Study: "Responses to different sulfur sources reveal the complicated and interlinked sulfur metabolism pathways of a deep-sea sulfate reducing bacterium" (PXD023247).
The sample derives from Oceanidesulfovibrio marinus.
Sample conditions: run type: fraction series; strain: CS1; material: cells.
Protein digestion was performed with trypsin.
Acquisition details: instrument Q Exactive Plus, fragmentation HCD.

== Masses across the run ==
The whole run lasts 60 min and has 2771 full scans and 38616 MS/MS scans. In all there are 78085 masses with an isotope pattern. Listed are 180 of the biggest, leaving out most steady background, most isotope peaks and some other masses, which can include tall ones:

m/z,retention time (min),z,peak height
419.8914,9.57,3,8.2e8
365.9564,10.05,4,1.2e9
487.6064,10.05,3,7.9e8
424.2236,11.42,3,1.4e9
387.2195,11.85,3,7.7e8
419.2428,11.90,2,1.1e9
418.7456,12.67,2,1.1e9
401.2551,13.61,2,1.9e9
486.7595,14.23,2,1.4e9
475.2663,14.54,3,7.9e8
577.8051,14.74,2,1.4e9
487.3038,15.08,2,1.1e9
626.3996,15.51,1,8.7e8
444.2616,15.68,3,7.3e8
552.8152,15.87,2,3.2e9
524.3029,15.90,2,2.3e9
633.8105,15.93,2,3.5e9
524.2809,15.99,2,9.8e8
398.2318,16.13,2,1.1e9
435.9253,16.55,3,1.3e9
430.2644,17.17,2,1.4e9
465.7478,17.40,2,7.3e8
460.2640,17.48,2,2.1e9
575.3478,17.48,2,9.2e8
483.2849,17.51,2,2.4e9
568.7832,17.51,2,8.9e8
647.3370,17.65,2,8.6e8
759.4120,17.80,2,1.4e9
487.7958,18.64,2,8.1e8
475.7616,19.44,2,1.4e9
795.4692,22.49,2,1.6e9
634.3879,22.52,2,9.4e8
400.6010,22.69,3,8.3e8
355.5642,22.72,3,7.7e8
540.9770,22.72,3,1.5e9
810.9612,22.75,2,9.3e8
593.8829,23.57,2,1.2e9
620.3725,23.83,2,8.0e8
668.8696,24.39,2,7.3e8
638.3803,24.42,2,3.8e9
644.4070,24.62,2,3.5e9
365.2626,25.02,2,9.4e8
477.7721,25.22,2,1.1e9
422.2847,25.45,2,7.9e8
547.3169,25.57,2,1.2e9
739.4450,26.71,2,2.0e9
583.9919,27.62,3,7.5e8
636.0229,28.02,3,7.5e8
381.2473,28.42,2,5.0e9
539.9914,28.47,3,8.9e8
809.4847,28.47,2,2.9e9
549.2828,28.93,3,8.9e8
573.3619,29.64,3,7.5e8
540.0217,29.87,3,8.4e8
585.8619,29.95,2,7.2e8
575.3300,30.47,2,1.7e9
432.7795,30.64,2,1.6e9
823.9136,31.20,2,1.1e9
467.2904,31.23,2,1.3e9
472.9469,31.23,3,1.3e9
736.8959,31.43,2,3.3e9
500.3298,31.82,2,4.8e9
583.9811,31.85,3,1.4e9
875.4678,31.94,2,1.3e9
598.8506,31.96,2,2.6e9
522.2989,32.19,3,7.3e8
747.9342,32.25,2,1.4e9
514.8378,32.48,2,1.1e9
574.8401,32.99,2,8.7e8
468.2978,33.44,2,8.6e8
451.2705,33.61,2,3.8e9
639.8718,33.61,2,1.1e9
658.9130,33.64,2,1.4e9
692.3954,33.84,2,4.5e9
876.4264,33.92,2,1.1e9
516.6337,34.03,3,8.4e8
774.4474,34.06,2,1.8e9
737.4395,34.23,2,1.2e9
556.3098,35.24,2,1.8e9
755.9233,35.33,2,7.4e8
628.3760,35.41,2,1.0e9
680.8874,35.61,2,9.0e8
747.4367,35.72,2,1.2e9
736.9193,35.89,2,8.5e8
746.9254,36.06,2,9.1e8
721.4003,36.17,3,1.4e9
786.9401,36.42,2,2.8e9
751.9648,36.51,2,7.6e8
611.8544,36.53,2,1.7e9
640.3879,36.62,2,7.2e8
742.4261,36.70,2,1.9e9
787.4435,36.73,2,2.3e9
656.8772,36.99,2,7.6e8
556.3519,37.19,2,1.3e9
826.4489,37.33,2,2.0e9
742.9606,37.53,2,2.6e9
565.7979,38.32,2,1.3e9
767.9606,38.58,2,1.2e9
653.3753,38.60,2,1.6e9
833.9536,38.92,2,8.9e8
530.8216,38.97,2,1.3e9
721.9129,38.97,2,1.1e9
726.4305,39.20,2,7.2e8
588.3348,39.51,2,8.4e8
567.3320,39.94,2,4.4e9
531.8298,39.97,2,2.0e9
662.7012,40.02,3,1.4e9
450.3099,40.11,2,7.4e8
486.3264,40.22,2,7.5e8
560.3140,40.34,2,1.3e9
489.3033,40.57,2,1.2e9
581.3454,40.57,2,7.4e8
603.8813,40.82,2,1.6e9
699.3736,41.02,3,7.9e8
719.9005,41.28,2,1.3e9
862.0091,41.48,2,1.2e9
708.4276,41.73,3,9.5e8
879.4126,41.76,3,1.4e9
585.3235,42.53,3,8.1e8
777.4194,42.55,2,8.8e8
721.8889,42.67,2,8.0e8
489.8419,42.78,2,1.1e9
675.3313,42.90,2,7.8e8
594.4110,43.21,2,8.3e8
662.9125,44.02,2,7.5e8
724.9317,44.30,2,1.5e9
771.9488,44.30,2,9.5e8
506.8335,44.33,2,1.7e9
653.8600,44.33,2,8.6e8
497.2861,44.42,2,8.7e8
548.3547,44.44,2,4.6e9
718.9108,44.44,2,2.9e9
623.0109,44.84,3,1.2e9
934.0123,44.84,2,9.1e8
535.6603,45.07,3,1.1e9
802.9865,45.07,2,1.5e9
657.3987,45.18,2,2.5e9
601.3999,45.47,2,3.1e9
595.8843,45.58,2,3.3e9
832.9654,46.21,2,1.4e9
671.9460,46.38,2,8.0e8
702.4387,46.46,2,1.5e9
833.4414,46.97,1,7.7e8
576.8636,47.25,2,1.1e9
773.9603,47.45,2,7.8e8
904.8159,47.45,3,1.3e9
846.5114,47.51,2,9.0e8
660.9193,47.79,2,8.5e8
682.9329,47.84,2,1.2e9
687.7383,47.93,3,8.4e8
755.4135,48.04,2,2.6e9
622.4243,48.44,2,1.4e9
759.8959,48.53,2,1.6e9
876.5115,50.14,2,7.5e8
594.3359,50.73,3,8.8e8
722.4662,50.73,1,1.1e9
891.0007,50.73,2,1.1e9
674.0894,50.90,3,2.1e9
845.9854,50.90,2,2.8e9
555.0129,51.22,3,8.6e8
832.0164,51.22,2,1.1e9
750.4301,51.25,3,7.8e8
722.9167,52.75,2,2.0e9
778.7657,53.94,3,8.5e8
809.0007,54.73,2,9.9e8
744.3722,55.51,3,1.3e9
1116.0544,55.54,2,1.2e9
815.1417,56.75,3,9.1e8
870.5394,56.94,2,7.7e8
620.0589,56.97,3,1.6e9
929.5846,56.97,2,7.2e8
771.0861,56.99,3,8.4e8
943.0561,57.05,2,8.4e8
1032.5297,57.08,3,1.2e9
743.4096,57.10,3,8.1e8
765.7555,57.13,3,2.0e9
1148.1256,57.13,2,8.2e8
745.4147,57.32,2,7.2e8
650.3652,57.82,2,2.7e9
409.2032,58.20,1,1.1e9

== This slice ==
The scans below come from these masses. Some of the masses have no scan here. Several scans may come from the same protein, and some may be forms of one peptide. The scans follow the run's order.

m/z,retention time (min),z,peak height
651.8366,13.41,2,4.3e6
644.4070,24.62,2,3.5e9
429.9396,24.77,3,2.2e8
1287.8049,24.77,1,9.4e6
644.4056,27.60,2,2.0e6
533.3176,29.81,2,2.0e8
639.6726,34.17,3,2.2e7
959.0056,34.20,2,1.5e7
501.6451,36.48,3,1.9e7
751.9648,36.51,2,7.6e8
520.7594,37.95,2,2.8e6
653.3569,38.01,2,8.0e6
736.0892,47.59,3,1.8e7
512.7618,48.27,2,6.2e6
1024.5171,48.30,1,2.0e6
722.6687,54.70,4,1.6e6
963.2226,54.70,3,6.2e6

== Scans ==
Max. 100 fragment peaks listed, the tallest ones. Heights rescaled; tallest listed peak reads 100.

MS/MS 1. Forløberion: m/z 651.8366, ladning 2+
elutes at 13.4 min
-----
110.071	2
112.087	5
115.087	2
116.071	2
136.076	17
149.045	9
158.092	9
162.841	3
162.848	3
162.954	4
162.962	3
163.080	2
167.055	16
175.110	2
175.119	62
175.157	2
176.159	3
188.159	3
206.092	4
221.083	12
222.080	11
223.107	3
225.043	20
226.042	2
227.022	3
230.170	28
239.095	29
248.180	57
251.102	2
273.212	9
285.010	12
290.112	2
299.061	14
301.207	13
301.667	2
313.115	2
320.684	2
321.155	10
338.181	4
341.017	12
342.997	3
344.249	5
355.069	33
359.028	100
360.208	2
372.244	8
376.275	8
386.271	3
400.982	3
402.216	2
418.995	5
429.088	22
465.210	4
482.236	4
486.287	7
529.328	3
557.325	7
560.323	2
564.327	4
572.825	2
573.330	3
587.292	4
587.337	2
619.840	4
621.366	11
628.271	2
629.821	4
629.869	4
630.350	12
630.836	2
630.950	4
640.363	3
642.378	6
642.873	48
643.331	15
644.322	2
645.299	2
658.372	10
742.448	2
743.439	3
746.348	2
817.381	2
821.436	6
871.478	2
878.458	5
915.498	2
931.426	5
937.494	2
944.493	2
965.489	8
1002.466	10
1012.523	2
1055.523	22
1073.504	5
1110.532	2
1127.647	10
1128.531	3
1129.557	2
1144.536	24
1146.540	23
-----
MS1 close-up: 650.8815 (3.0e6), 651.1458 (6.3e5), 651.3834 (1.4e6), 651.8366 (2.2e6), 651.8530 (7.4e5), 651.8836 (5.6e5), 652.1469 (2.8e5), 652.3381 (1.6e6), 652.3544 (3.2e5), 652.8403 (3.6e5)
Identified fragments:
175.119: y1 +R
338.181: y2 +Y
482.236: y4 +GS
645.299: y5 +Y
746.348: y6 +T
817.381: y7 +A
931.426: y8 +N
1002.466: y9 +A
301.207: b1 +[+229.1629]-A
372.244: b2 +A
486.287: b3 +N
557.325: b4 +A
658.372: b5 +T
821.436: b6 +Y
878.458: b7 +G
965.489: b8 +S
158.092: y1-NH3
321.155: y2-NH3
465.210: y4-NH3
628.271: y5-NH3
640.363: b5-H2O
1110.532: b9-H2O
273.212: a1
344.249: a2
529.328: a4
937.494: a8
112.087: R-NH3 immonium
136.076: Y immonium
230.170: intact tag
Shortlist:
  [+229.1629]-AANATYGSYR 99%

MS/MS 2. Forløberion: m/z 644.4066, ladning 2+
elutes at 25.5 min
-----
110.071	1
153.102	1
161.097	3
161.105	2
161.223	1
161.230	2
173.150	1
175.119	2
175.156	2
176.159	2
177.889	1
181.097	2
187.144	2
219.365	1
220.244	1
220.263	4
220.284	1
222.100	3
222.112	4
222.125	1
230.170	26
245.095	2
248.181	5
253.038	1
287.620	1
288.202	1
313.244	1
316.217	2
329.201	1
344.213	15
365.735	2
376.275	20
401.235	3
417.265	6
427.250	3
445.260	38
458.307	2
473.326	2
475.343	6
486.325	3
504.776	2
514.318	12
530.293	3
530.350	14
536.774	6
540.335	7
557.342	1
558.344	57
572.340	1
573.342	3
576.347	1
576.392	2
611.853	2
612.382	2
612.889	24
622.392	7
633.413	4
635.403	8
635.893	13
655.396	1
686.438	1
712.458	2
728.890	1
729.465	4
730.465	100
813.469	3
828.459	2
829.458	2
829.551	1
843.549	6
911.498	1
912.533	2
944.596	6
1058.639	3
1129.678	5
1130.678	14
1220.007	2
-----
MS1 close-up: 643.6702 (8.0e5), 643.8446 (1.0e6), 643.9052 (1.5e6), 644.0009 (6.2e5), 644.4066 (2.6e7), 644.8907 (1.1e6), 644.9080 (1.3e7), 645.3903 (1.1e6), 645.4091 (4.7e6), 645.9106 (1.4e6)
Identified fragments:
376.275: y1 +K[+229.1629]
475.343: y2 +V
576.392: y3 +T
633.413: y4 +G
730.465: y5 +P
365.735: y5++
843.549: y6 +I
944.596: y7 +T
344.213: b1 +[+229.1629]-N
445.260: b2 +T
558.344: b3 +I
655.396: b4 +P
813.469: b6 +GT
912.533: b7 +V
712.458: y5-H2O
427.250: b2-H2O
540.335: b3-H2O
316.217: a1
417.265: a2
530.350: a3
635.403: precursor-H2O++
635.893: precursor-NH3++
230.170: intact tag
Shortlist:
  [+229.1629]-NTIPGTVK[+229.1629] 99%

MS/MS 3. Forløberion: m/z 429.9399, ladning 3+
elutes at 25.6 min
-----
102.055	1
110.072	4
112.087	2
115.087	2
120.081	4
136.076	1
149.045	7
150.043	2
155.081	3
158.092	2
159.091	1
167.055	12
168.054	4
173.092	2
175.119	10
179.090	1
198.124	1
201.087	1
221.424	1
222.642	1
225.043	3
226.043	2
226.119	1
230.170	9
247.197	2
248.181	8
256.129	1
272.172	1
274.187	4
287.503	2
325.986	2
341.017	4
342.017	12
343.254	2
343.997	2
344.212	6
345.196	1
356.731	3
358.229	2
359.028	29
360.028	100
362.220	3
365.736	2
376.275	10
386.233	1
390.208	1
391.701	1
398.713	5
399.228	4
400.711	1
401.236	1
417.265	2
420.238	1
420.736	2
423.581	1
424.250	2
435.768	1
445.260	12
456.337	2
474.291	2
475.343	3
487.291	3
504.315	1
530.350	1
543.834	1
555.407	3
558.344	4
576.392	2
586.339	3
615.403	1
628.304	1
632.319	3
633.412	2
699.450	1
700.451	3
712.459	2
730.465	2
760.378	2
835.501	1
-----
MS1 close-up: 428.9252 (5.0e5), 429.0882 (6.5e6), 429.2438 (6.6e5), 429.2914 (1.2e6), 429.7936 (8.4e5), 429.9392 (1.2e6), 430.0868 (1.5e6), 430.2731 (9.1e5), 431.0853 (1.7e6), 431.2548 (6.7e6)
The same neutral mass as scan 2, at another charge and at about the same time. The peaks in common include scan 2's b2, b3, y1, y2, y3, y4, y5 and y5++.
Identified fragments:
376.275: y1 +K[+229.1629]
475.343: y2 +V
576.392: y3 +T
633.412: y4 +G
730.465: y5 +P
365.736: y5++
344.212: b1 +[+229.1629]-N
445.260: b2 +T
558.344: b3 +I
615.403: y4-H2O
712.459: y5-H2O
356.731: y5-H2O++
417.265: a2
530.350: a3
230.170: intact tag
Shortlist:
  [+229.1629]-NTIPGTVK[+229.1629] 90%

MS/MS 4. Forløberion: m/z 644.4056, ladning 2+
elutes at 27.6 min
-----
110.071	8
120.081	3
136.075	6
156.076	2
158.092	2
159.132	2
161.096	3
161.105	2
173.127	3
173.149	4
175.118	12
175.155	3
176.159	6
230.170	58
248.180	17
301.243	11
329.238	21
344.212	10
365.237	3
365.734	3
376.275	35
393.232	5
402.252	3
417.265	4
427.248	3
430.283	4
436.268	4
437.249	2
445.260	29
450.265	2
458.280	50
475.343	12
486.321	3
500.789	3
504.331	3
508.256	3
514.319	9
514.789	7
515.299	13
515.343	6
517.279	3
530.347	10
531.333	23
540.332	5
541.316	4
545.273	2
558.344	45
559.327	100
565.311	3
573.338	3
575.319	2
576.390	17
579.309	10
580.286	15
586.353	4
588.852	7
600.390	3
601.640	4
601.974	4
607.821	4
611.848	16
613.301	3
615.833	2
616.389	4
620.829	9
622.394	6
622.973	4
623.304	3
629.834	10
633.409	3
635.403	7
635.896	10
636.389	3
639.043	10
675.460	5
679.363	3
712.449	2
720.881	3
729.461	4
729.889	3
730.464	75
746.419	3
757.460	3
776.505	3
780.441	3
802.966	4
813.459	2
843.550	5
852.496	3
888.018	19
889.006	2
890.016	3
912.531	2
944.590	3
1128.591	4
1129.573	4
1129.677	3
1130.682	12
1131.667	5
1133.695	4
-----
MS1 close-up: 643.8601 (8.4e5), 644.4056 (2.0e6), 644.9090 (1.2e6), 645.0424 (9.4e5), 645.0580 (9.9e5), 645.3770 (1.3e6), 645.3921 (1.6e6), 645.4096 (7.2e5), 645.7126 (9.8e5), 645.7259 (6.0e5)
Same neutral mass as scan 3, in a different charge state, but 2 min later. The peaks in common include scan 3's b2, b3, y1, y2, y3, y4, y5 and y5++.
Identified fragments:
376.275: y1 +K[+229.1629]
475.343: y2 +V
576.390: y3 +T
633.409: y4 +G
730.464: y5 +P
365.734: y5++
843.550: y6 +I
944.590: y7 +T
344.212: b1 +[+229.1629]-N
445.260: b2 +T
558.344: b3 +I
813.459: b6 +PGT
912.531: b7 +V
616.389: y4-NH3
712.449: y5-H2O
427.248: b2-H2O
540.332: b3-H2O
541.316: b3-NH3
417.265: a2
530.347: a3
635.403: precursor-H2O++
635.896: precursor-NH3++
230.170: intact tag
Shortlist:
  [+229.1629]-NTIPGTVK[+229.1629] 99%

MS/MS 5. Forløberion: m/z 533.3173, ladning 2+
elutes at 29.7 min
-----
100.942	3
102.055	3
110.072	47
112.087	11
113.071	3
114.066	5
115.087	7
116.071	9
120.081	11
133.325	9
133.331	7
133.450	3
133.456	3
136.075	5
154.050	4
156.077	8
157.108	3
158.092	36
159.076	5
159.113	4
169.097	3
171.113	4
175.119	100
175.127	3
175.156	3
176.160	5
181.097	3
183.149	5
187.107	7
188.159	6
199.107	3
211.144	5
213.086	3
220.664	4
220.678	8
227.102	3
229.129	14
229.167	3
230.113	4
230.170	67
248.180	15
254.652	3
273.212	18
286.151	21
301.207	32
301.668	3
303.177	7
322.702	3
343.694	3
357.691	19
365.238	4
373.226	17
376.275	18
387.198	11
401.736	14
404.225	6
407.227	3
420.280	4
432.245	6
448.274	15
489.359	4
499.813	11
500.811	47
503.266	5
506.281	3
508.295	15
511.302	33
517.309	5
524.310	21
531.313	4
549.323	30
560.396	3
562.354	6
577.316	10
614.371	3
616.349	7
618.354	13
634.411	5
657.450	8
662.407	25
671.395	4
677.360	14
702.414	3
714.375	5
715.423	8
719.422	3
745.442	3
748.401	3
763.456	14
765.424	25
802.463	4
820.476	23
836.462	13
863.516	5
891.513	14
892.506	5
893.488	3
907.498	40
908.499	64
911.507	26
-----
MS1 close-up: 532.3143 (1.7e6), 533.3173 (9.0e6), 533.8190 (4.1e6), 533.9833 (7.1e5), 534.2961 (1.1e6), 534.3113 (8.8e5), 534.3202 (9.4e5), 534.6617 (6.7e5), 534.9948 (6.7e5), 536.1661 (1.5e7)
Identified fragments:
175.119: y1 +R
303.177: y3 +GA
404.225: y4 +T
517.309: y5 +L
618.354: y6 +T
765.424: y7 +F
301.207: b1 +[+229.1629]-A
448.274: b2 +F
549.323: b3 +T
662.407: b4 +L
763.456: b5 +T
820.476: b6 +G
891.513: b7 +A
157.108: y1-H2O
158.092: y1-NH3
229.129: y2-NH3
286.151: y3-NH3
387.198: y4-NH3
748.401: y7-NH3
531.313: b3-H2O
745.442: b5-H2O
802.463: b6-H2O
273.212: a1
420.280: a2
634.411: a4
863.516: a7
524.310: precursor-H2O++
230.113: TGA internal
112.087: R-NH3 immonium
120.081: F immonium
230.170: intact tag
Shortlist:
  [+229.1629]-AFTLTGAR 99%
Probable second peptide in the scan: [+229.1629]-AFEHVEPAIK[+229.1629] [z=3] - y1 376.275, y2 489.359, y3 560.396, b3 577.316, y4 657.450, b4 714.375

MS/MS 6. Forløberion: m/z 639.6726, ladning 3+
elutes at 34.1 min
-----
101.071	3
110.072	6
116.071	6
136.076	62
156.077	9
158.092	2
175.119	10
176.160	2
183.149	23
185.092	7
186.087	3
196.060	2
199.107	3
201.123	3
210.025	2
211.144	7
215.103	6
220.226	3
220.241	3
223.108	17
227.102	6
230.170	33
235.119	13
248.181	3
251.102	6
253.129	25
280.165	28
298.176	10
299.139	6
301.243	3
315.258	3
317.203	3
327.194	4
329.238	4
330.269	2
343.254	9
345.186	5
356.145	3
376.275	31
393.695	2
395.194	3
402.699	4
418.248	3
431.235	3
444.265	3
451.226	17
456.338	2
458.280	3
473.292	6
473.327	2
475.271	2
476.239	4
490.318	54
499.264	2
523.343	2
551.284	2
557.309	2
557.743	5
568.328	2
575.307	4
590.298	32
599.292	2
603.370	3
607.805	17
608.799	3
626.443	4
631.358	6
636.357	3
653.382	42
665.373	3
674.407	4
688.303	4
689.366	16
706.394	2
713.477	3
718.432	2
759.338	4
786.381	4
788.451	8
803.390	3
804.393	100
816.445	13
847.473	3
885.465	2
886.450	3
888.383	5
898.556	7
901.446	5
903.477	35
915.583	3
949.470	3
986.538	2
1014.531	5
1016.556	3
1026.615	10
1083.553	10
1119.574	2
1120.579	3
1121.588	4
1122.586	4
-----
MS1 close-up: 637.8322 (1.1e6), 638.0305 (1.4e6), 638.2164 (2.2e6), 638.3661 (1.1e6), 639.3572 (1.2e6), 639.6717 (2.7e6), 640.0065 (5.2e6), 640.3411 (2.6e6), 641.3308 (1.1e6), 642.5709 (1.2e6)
Identified fragments:
376.275: y1 +K[+229.1629]
490.318: y2 +N
653.382: y3 +Y
327.194: y3++
816.445: y4 +Y
903.477: y5 +S
1016.556: y6 +I
557.309: y7++ +P
317.203: b1 +[+229.1629]-S
418.248: b2 +T
475.271: b3 +G
590.298: b4 +D
689.366: b5 +V
804.393: b6 +D
901.446: b7 +P
1014.531: b8 +I
473.292: y2-NH3
636.357: y3-NH3
885.465: y5-H2O
886.450: y5-NH3
786.381: b6-H2O
1083.553: b9-H2O
986.538: a8
183.149: PI-CO internal
201.123: IS internal
211.144: PI internal
215.103: DV internal
223.108: SY-CO internal
251.102: SY internal
280.165: PIS-H2O internal
298.176: PIS internal
136.076: Y immonium
230.170: intact tag
Shortlist:
  [+229.1629]-STGDVDPISYYNK[+229.1629] 99%

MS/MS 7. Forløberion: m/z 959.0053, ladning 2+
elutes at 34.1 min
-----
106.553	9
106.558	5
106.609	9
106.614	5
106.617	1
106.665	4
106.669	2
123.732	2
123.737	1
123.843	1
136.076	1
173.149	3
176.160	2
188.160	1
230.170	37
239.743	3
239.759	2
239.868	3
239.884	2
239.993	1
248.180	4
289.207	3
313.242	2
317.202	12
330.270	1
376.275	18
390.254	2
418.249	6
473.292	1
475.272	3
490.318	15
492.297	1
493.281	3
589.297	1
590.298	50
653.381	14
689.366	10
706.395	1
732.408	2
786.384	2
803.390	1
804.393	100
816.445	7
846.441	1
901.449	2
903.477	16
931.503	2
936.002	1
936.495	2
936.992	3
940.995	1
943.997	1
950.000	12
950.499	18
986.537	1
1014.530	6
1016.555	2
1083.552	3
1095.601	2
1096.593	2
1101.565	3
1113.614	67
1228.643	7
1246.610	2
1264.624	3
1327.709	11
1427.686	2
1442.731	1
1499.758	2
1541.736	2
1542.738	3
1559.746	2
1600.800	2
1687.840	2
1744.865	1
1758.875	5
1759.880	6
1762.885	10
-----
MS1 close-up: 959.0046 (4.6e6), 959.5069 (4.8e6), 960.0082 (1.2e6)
The same neutral mass as scan 6, at another charge and at about the same time. The peaks in common include scan 6's b7, b8, y1, y2, y3, y4, y5 and y6.
Identified fragments:
376.275: y1 +K[+229.1629]
490.318: y2 +N
653.381: y3 +Y
816.445: y4 +Y
903.477: y5 +S
1016.555: y6 +I
1113.614: y7 +P
1228.643: y8 +D
1327.709: y9 +V
1442.731: y10 +D
1499.758: y11 +G
1600.800: y12 +T
317.202: b1 +[+229.1629]-S
418.249: b2 +T
475.272: b3 +G
590.298: b4 +D
689.366: b5 +V
804.393: b6 +D
901.449: b7 +P
1014.530: b8 +I
1101.565: b9 +S
1264.624: b10 +Y
1427.686: b11 +Y
1541.736: b12 +N
473.292: y2-NH3
1095.601: y7-H2O
1096.593: y7-NH3
786.384: b6-H2O
1083.552: b9-H2O
1246.610: b10-H2O
289.207: a1
390.254: a2
986.537: a8
950.000: precursor-H2O++
950.499: precursor-NH3++
136.076: Y immonium
230.170: intact tag
1542.738: b12 iso1
Shortlist:
  [+229.1629]-STGDVDPISYYNK[+229.1629] 99%

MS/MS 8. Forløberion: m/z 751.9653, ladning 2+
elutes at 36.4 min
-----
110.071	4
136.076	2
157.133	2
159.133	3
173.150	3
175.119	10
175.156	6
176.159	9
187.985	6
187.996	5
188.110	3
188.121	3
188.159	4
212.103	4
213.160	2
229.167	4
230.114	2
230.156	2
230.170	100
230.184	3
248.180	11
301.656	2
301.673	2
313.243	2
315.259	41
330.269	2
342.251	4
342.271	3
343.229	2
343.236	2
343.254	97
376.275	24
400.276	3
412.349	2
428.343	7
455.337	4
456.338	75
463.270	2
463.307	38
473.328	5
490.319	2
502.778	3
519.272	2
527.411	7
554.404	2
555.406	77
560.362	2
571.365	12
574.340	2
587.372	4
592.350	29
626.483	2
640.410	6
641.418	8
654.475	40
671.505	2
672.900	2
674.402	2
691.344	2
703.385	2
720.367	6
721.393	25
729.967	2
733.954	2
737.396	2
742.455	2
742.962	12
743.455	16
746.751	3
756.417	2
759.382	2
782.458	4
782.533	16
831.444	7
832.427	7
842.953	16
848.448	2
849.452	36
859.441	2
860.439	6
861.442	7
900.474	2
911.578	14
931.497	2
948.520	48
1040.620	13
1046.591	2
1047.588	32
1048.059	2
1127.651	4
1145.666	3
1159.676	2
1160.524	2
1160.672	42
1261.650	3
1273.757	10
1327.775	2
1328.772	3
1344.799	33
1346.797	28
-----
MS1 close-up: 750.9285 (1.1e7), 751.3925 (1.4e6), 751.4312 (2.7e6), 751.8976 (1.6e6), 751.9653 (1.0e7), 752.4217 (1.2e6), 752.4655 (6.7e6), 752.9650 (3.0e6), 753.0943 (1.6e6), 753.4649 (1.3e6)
Identified fragments:
376.275: y1 +K[+229.1629]
463.307: y2 +S
592.350: y3 +E
721.393: y4 +E
849.452: y5 +Q
948.520: y6 +V
1047.588: y7 +V
1160.672: y8 +L
343.254: b1 +[+229.1629]-I
456.338: b2 +L
555.406: b3 +V
654.475: b4 +V
782.533: b5 +Q
911.578: b6 +E
1040.620: b7 +E
1127.651: b8 +S
574.340: y3-H2O
703.385: y4-H2O
831.444: y5-H2O
832.427: y5-NH3
931.497: y6-NH3
315.259: a1
428.343: a2
527.411: a3
626.483: a4
742.962: precursor-H2O++
743.455: precursor-NH3++
213.160: LV internal
230.170: intact tag
Shortlist:
  [+229.1629]-ILVVQEESK[+229.1629] 99%

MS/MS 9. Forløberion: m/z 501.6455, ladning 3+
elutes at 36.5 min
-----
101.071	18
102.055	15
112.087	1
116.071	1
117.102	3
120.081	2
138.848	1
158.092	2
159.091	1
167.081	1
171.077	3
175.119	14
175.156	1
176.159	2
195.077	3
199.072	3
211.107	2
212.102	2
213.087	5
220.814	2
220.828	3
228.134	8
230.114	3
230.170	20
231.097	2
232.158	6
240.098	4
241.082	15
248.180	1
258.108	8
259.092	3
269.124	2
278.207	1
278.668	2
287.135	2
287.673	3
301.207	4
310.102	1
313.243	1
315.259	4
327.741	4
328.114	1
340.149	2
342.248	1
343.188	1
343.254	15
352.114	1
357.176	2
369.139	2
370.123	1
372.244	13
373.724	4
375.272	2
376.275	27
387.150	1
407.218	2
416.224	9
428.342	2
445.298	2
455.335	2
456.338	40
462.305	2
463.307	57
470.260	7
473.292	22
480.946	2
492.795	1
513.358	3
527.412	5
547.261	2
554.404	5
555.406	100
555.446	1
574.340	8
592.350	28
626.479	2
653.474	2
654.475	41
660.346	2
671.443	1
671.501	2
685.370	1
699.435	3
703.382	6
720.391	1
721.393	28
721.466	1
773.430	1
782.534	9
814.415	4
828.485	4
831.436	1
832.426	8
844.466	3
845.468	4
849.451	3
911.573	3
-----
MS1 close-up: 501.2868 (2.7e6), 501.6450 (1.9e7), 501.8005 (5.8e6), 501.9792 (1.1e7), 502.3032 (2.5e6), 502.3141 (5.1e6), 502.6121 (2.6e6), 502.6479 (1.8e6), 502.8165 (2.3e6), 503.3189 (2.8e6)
Same neutral mass as scan 8, at another charge and at about the same time. The peaks in common include scan 8's b4, b5, b6, y1, y2, y3, y4 and y5.
Identified fragments:
376.275: y1 +K[+229.1629]
463.307: y2 +S
232.158: y2++
592.350: y3 +E
721.393: y4 +E
849.451: y5 +Q
343.254: b1 +[+229.1629]-I
456.338: b2 +L
555.406: b3 +V
654.475: b4 +V
782.534: b5 +Q
911.573: b6 +E
445.298: y2-H2O
574.340: y3-H2O
287.673: y3-H2O++
703.382: y4-H2O
831.436: y5-H2O
832.426: y5-NH3
416.224: y5-H2O++
315.259: a1
428.342: a2
527.412: a3
626.479: a4
228.134: VQ internal
230.114: QE-CO internal
231.097: EE-CO internal
240.098: QE-H2O internal
241.082: EE-H2O internal
258.108: QE internal
259.092: EE internal
357.176: VQE internal
369.139: QEE-H2O internal
387.150: QEE internal
101.071: Q immonium
102.055: E immonium
230.170: intact tag
Shortlist:
  [+229.1629]-ILVVQEESK[+229.1629] 99%

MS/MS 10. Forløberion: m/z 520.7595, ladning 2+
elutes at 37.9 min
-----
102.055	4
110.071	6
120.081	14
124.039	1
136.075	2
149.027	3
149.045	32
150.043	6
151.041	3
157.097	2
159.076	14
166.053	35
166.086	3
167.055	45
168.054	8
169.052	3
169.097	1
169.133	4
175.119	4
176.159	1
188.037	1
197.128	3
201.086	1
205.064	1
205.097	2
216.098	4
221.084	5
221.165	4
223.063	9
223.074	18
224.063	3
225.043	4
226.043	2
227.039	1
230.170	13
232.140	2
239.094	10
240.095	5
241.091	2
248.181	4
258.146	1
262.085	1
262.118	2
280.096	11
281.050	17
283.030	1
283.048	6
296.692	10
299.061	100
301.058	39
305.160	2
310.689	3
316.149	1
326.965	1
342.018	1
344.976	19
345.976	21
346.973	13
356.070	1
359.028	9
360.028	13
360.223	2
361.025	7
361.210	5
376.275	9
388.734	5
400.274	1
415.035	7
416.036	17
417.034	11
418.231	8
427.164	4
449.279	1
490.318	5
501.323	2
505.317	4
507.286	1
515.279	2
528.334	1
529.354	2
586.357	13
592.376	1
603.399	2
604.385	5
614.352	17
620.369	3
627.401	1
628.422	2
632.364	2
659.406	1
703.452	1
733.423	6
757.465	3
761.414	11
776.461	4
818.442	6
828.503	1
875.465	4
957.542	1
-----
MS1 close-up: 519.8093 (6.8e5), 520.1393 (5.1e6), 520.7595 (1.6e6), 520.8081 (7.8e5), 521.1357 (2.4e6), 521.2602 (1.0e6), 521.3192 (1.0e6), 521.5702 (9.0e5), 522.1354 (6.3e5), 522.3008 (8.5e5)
Identified fragments:
166.053: y1 +M[+15.9949]
223.074: y2 +G
280.096: y3 +G
427.164: y4 +F
361.210: b1 +[+229.1629]-M
418.231: b2 +G
515.279: b3 +P
614.352: b4 +V
761.414: b5 +F
818.442: b6 +G
875.465: b7 +G
102.055: y1-CH4SO
159.076: y2-CH4SO
205.064: y2-H2O
216.098: y3-CH4SO
262.085: y3-H2O
586.357: a4
733.423: a5
120.081: F immonium
230.170: intact tag
Shortlist:
  [+229.1629]-MGPVFGGM[+15.9949] 99%

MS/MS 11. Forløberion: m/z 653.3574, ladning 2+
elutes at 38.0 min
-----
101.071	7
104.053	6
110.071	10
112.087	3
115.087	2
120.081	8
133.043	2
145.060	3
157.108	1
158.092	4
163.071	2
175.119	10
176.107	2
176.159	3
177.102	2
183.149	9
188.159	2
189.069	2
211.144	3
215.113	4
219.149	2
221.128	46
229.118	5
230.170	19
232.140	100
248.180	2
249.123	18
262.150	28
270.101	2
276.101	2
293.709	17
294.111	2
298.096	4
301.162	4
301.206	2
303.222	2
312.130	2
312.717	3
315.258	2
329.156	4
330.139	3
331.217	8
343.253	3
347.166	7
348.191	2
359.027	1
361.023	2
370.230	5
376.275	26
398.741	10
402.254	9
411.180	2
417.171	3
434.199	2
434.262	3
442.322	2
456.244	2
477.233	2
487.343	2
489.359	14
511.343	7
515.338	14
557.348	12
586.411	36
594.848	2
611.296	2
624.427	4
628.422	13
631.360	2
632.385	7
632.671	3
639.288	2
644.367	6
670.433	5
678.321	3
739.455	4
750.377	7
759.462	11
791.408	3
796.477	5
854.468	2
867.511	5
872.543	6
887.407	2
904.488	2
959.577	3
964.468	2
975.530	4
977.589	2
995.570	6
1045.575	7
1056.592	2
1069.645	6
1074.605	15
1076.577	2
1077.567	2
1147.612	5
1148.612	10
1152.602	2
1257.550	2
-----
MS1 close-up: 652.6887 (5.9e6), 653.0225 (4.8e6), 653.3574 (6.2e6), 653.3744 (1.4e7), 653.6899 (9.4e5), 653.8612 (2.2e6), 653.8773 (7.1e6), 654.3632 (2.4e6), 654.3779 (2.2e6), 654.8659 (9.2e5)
Identified fragments: -
Shortlist: no peptide assigned
Several fragments fit a peptide of similar m/z: [+229.1629]-TAIIMLSDGR [z=2] - y1 175.119, y2 232.140, y3 347.166, b2 402.254, y4 434.199, b3 515.338, b4 628.422, y6 678.321, b5 759.462, y7 791.408, b6 872.543, y8 904.488, b7 959.577, y9 975.530, b8 1074.605

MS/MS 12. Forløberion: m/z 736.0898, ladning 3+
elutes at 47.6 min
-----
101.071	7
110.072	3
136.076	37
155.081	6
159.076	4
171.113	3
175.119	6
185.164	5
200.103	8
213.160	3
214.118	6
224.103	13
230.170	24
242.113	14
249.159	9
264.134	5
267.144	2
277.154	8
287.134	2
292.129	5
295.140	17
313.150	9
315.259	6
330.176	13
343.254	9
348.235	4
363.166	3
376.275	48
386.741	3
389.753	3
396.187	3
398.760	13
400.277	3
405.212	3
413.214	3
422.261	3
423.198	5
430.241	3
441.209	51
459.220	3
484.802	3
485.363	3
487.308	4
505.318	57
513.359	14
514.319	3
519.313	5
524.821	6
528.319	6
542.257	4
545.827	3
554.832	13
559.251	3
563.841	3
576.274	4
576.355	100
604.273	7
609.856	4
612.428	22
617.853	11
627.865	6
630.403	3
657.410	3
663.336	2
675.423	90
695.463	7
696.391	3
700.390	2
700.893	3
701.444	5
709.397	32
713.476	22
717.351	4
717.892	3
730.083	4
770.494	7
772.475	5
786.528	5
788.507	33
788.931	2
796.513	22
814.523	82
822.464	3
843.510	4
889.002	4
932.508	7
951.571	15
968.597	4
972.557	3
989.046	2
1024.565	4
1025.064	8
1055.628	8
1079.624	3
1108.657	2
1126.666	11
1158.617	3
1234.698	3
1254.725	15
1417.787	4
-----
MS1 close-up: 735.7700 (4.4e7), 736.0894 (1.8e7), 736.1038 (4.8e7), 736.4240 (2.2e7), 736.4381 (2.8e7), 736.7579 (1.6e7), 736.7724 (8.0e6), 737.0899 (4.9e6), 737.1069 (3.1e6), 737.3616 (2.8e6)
Identified fragments:
175.119: y1 +R
701.444: y6
772.475: y7 +A
386.741: y7++
843.510: y8 +A
422.261: y8++
932.508: y18++
343.254: b1 +[+229.1629]-L
514.319: y4-NH3
315.259: a1
730.083: precursor-H2O+++
101.071: Q immonium
230.170: intact tag
Shortlist:
  [+229.1629]-LEQGLNPVAPDAAIGRLSR 90%
Probable second peptide in the scan: [+229.1629]-LGIVTTPGSAQYIVAEK[+229.1629] [z=3] - y1 376.275, b2 400.277, y2 505.318, b3 513.359, y3 576.355, b4 612.428, y4 675.423, b5 713.476, y5 788.507, b6 814.523, y6 951.571, b8 968.597, b9 1055.628, y7 1079.624, b10 1126.666, b11 1254.725, b12 1417.787

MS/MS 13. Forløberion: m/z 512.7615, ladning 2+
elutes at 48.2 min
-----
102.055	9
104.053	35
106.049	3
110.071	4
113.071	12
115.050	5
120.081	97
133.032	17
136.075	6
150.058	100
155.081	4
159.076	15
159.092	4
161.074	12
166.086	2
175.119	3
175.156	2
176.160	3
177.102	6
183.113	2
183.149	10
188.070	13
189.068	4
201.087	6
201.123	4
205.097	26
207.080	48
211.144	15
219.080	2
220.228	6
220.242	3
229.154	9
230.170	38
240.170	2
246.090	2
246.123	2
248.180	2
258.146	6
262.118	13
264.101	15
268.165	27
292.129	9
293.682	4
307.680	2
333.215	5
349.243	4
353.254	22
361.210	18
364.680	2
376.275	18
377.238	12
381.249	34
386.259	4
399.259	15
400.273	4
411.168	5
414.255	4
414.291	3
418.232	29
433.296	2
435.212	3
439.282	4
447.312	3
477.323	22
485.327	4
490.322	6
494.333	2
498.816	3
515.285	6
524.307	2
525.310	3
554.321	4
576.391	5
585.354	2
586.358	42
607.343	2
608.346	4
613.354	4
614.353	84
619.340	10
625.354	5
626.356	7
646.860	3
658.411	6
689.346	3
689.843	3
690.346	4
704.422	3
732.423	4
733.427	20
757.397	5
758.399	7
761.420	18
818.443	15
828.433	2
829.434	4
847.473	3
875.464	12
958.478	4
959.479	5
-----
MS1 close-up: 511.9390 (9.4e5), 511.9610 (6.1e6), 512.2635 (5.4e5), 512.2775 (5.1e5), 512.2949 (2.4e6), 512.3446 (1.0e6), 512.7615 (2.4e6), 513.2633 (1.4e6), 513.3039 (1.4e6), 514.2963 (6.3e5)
Relative to scan 10, this peptide measures about 16.00 Da lighter. The peaks in common include scan 10's b1, b2, b3, b4, b5, b6 and b7. Shifted by that mass: that scan's y1 to 150.058, y2 to 207.080, y3 to 264.101, y4 to 411.168.
Identified fragments:
150.058: y1 +M
207.080: y2 +G
264.101: y3 +G
411.168: y4 +F
361.210: b1 +[+229.1629]-M
418.232: b2 +G
515.285: b3 +P
614.353: b4 +V
761.420: b5 +F
818.443: b6 +G
875.464: b7 +G
189.068: y2-H2O
246.090: y3-H2O
333.215: a1
586.358: a4
733.427: a5
847.473: a7
115.050: GG internal
155.081: GP internal
177.102: FG-CO internal
205.097: FG internal
262.118: FGG internal
104.053: M immonium
120.081: F immonium
230.170: intact tag
Shortlist:
  [+229.1629]-MGPVFGGM 99%

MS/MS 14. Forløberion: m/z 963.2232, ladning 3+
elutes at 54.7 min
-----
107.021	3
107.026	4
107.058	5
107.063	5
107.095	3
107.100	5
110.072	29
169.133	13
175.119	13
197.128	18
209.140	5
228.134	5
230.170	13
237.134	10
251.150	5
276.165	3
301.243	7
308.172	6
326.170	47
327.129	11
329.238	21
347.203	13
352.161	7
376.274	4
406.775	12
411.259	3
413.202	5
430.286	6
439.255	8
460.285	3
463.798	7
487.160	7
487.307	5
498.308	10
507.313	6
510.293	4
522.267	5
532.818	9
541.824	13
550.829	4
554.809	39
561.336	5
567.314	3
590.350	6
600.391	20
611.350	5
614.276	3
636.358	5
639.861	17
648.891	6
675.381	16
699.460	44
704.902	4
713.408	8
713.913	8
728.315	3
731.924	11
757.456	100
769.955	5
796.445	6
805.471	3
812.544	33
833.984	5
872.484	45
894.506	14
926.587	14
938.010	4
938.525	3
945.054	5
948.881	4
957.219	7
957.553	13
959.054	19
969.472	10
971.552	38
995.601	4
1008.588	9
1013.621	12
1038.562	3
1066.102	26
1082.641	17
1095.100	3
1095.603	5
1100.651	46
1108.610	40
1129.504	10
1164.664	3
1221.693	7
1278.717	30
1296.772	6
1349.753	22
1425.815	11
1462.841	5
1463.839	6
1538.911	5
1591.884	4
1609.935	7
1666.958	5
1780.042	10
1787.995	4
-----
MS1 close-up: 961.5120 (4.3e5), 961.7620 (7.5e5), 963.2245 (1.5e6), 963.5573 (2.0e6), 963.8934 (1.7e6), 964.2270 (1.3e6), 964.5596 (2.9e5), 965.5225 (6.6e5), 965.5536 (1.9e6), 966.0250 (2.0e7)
Identified fragments:
175.119: y1 +R
276.165: y2 +T
347.203: y3 +A
460.285: y4 +I
561.336: y5 +T
757.456: y7 +PV
872.484: y8 +D
971.552: y9 +V
1108.610: y10 +H
554.809: y10++
1221.693: y11 +L
611.350: y11++
1278.717: y12 +G
639.861: y12++
1349.753: y13 +A
675.381: y13++
1462.841: y14 +I
731.924: y14++
1591.884: y15 +E
796.445: y15++
1787.995: y17 +PV
894.506: y17++
1038.562: y20++ +NSS
1095.100: y21++ +I
329.238: b1 +[+229.1629]-V
430.286: b2 +T
487.307: b3 +G
600.391: b4 +L
699.460: b5 +V
812.544: b6 +I
926.587: b7 +N
1013.621: b8 +S
1100.651: b9 +S
1296.772: b11 +PV
1425.815: b12 +E
1538.911: b13 +I
1609.935: b14 +A
1666.958: b15 +G
1780.042: b16 +L
959.054: b17++ +H
1008.588: b18++ +V
1066.102: b19++ +D
995.601: b8-H2O
1082.641: b9-H2O
301.243: a1
957.219: precursor-H2O+++
957.553: precursor-NH3+++
169.133: PV-CO internal
197.128: PV internal
209.140: HV-CO internal
228.134: IN internal
237.134: HV internal
251.150: LH internal
308.172: GLH internal
326.170: PVE internal
352.161: HVD internal
411.259: PVTI internal
413.202: SPVE internal
439.255: PVEI internal
510.293: PVEIA internal
567.314: PVEIAG internal
110.072: H immonium
230.170: intact tag
1095.603: y21++ iso1
1463.839: y14 iso1
Shortlist:
  [+229.1629]-VTGLVINSSPVEIAGLHVDPVTIATR 99%

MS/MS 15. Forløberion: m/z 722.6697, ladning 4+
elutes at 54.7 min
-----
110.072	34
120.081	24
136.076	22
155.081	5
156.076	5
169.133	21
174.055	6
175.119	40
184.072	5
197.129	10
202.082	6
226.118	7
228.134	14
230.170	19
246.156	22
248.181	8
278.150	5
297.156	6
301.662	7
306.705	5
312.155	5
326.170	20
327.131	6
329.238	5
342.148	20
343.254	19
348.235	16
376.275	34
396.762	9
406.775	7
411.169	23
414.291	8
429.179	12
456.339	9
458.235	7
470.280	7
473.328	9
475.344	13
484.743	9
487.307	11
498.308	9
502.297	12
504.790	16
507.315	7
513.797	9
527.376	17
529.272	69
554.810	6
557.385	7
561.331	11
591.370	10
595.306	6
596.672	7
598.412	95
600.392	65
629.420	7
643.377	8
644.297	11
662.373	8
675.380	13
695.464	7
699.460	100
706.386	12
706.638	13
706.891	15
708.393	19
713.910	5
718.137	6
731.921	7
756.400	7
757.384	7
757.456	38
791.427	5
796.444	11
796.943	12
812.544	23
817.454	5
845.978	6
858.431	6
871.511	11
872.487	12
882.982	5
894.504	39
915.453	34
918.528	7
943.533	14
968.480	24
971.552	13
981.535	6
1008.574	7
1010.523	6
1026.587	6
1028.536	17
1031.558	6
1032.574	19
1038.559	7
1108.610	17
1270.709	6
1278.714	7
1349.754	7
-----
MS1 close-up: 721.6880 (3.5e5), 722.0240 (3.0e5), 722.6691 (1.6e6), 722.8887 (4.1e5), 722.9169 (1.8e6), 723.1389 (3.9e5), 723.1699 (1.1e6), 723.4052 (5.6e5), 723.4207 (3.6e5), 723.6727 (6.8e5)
Same neutral mass as scan 14, in a different charge state and at about the same time. Recurring here: that scan's y10++, y12, y13, y13++, y14++, y15++, y17++ and y20++.
Identified fragments:
175.119: y1 +R
561.331: y5
757.456: y7 +PV
872.487: y8 +D
971.552: y9 +V
1108.610: y10 +H
554.810: y10++
1278.714: y12 +GL
1349.754: y13 +A
675.380: y13++
731.921: y14++ +I
796.444: y15++ +E
845.978: y16++ +V
894.504: y17++ +P
596.672: y17+++
981.535: y19++ +SS
1038.559: y20++ +N
329.238: b1 +[+229.1629]-V
487.307: b3 +TG
600.392: b4 +L
699.460: b5 +V
812.544: b6 +I
643.377: y6-NH3
312.155: VDP internal
326.170: PVE internal
110.072: H immonium
230.170: intact tag
796.943: y15++ iso1
Shortlist:
  [+229.1629]-VTGLVINSSPVEIAGLHVDPVTIATR 99%
Probable second peptide in the scan: [+229.1629]-ALIAPPM[+15.9949]SLLGTLDPQER [z=3] - b2 414.291, b3 527.376, y4 529.272, b4 598.412, y5 644.297, b5 695.464, y6 757.384, y7 858.431, y8 915.453, b8 1026.587, y9 1028.536

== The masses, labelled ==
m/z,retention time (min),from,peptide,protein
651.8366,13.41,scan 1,[+229.1629]-AANATYGSYR,thi4
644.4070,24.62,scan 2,[+229.1629]-NTIPGTVK[+229.1629],Transporter (A0A6P1ZIP5)
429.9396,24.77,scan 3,[+229.1629]-NTIPGTVK[+229.1629],Transporter (A0A6P1ZIP5)
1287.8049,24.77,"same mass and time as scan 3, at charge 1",[+229.1629]-NTIPGTVK[+229.1629],Transporter (A0A6P1ZIP5)
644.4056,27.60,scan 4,[+229.1629]-NTIPGTVK[+229.1629],Transporter (A0A6P1ZIP5)
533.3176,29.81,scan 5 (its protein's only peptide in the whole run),[+229.1629]-AFTLTGAR,tolQ (rests on one peptide)
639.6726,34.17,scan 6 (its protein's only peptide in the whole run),[+229.1629]-STGDVDPISYYNK[+229.1629],Uncharacterized protein (A0ABX6NH02) (rests on one peptide)
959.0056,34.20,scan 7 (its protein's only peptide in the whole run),[+229.1629]-STGDVDPISYYNK[+229.1629],Uncharacterized protein (A0ABX6NH02) (rests on one peptide)
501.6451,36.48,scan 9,[+229.1629]-ILVVQEESK[+229.1629],thi4
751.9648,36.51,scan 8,[+229.1629]-ILVVQEESK[+229.1629],thi4
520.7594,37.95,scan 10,[+229.1629]-MGPVFGGM[+15.9949],thi4
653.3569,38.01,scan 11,unknown,-
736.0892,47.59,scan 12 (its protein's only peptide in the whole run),[+229.1629]-LEQGLNPVAPDAAIGRLSR,TraR/DksA family transcriptional regulator (A0A6P1ZF72) (rests on one peptide)
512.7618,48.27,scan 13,[+229.1629]-MGPVFGGM,thi4
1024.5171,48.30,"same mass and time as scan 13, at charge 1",[+229.1629]-MGPVFGGM,thi4
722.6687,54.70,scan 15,[+229.1629]-VTGLVINSSPVEIAGLHVDPVTIATR,thi4
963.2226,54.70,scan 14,[+229.1629]-VTGLVINSSPVEIAGLHVDPVTIATR,thi4

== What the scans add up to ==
- Scans 1, 8, 9, 10, 13, 14 and 15: 4 peptides of Thiamine thiazole synthase (thi4, A0A6P1ZGD2). These scans cover residues 75-83, 143-168 and 231-248 of its 267 residues.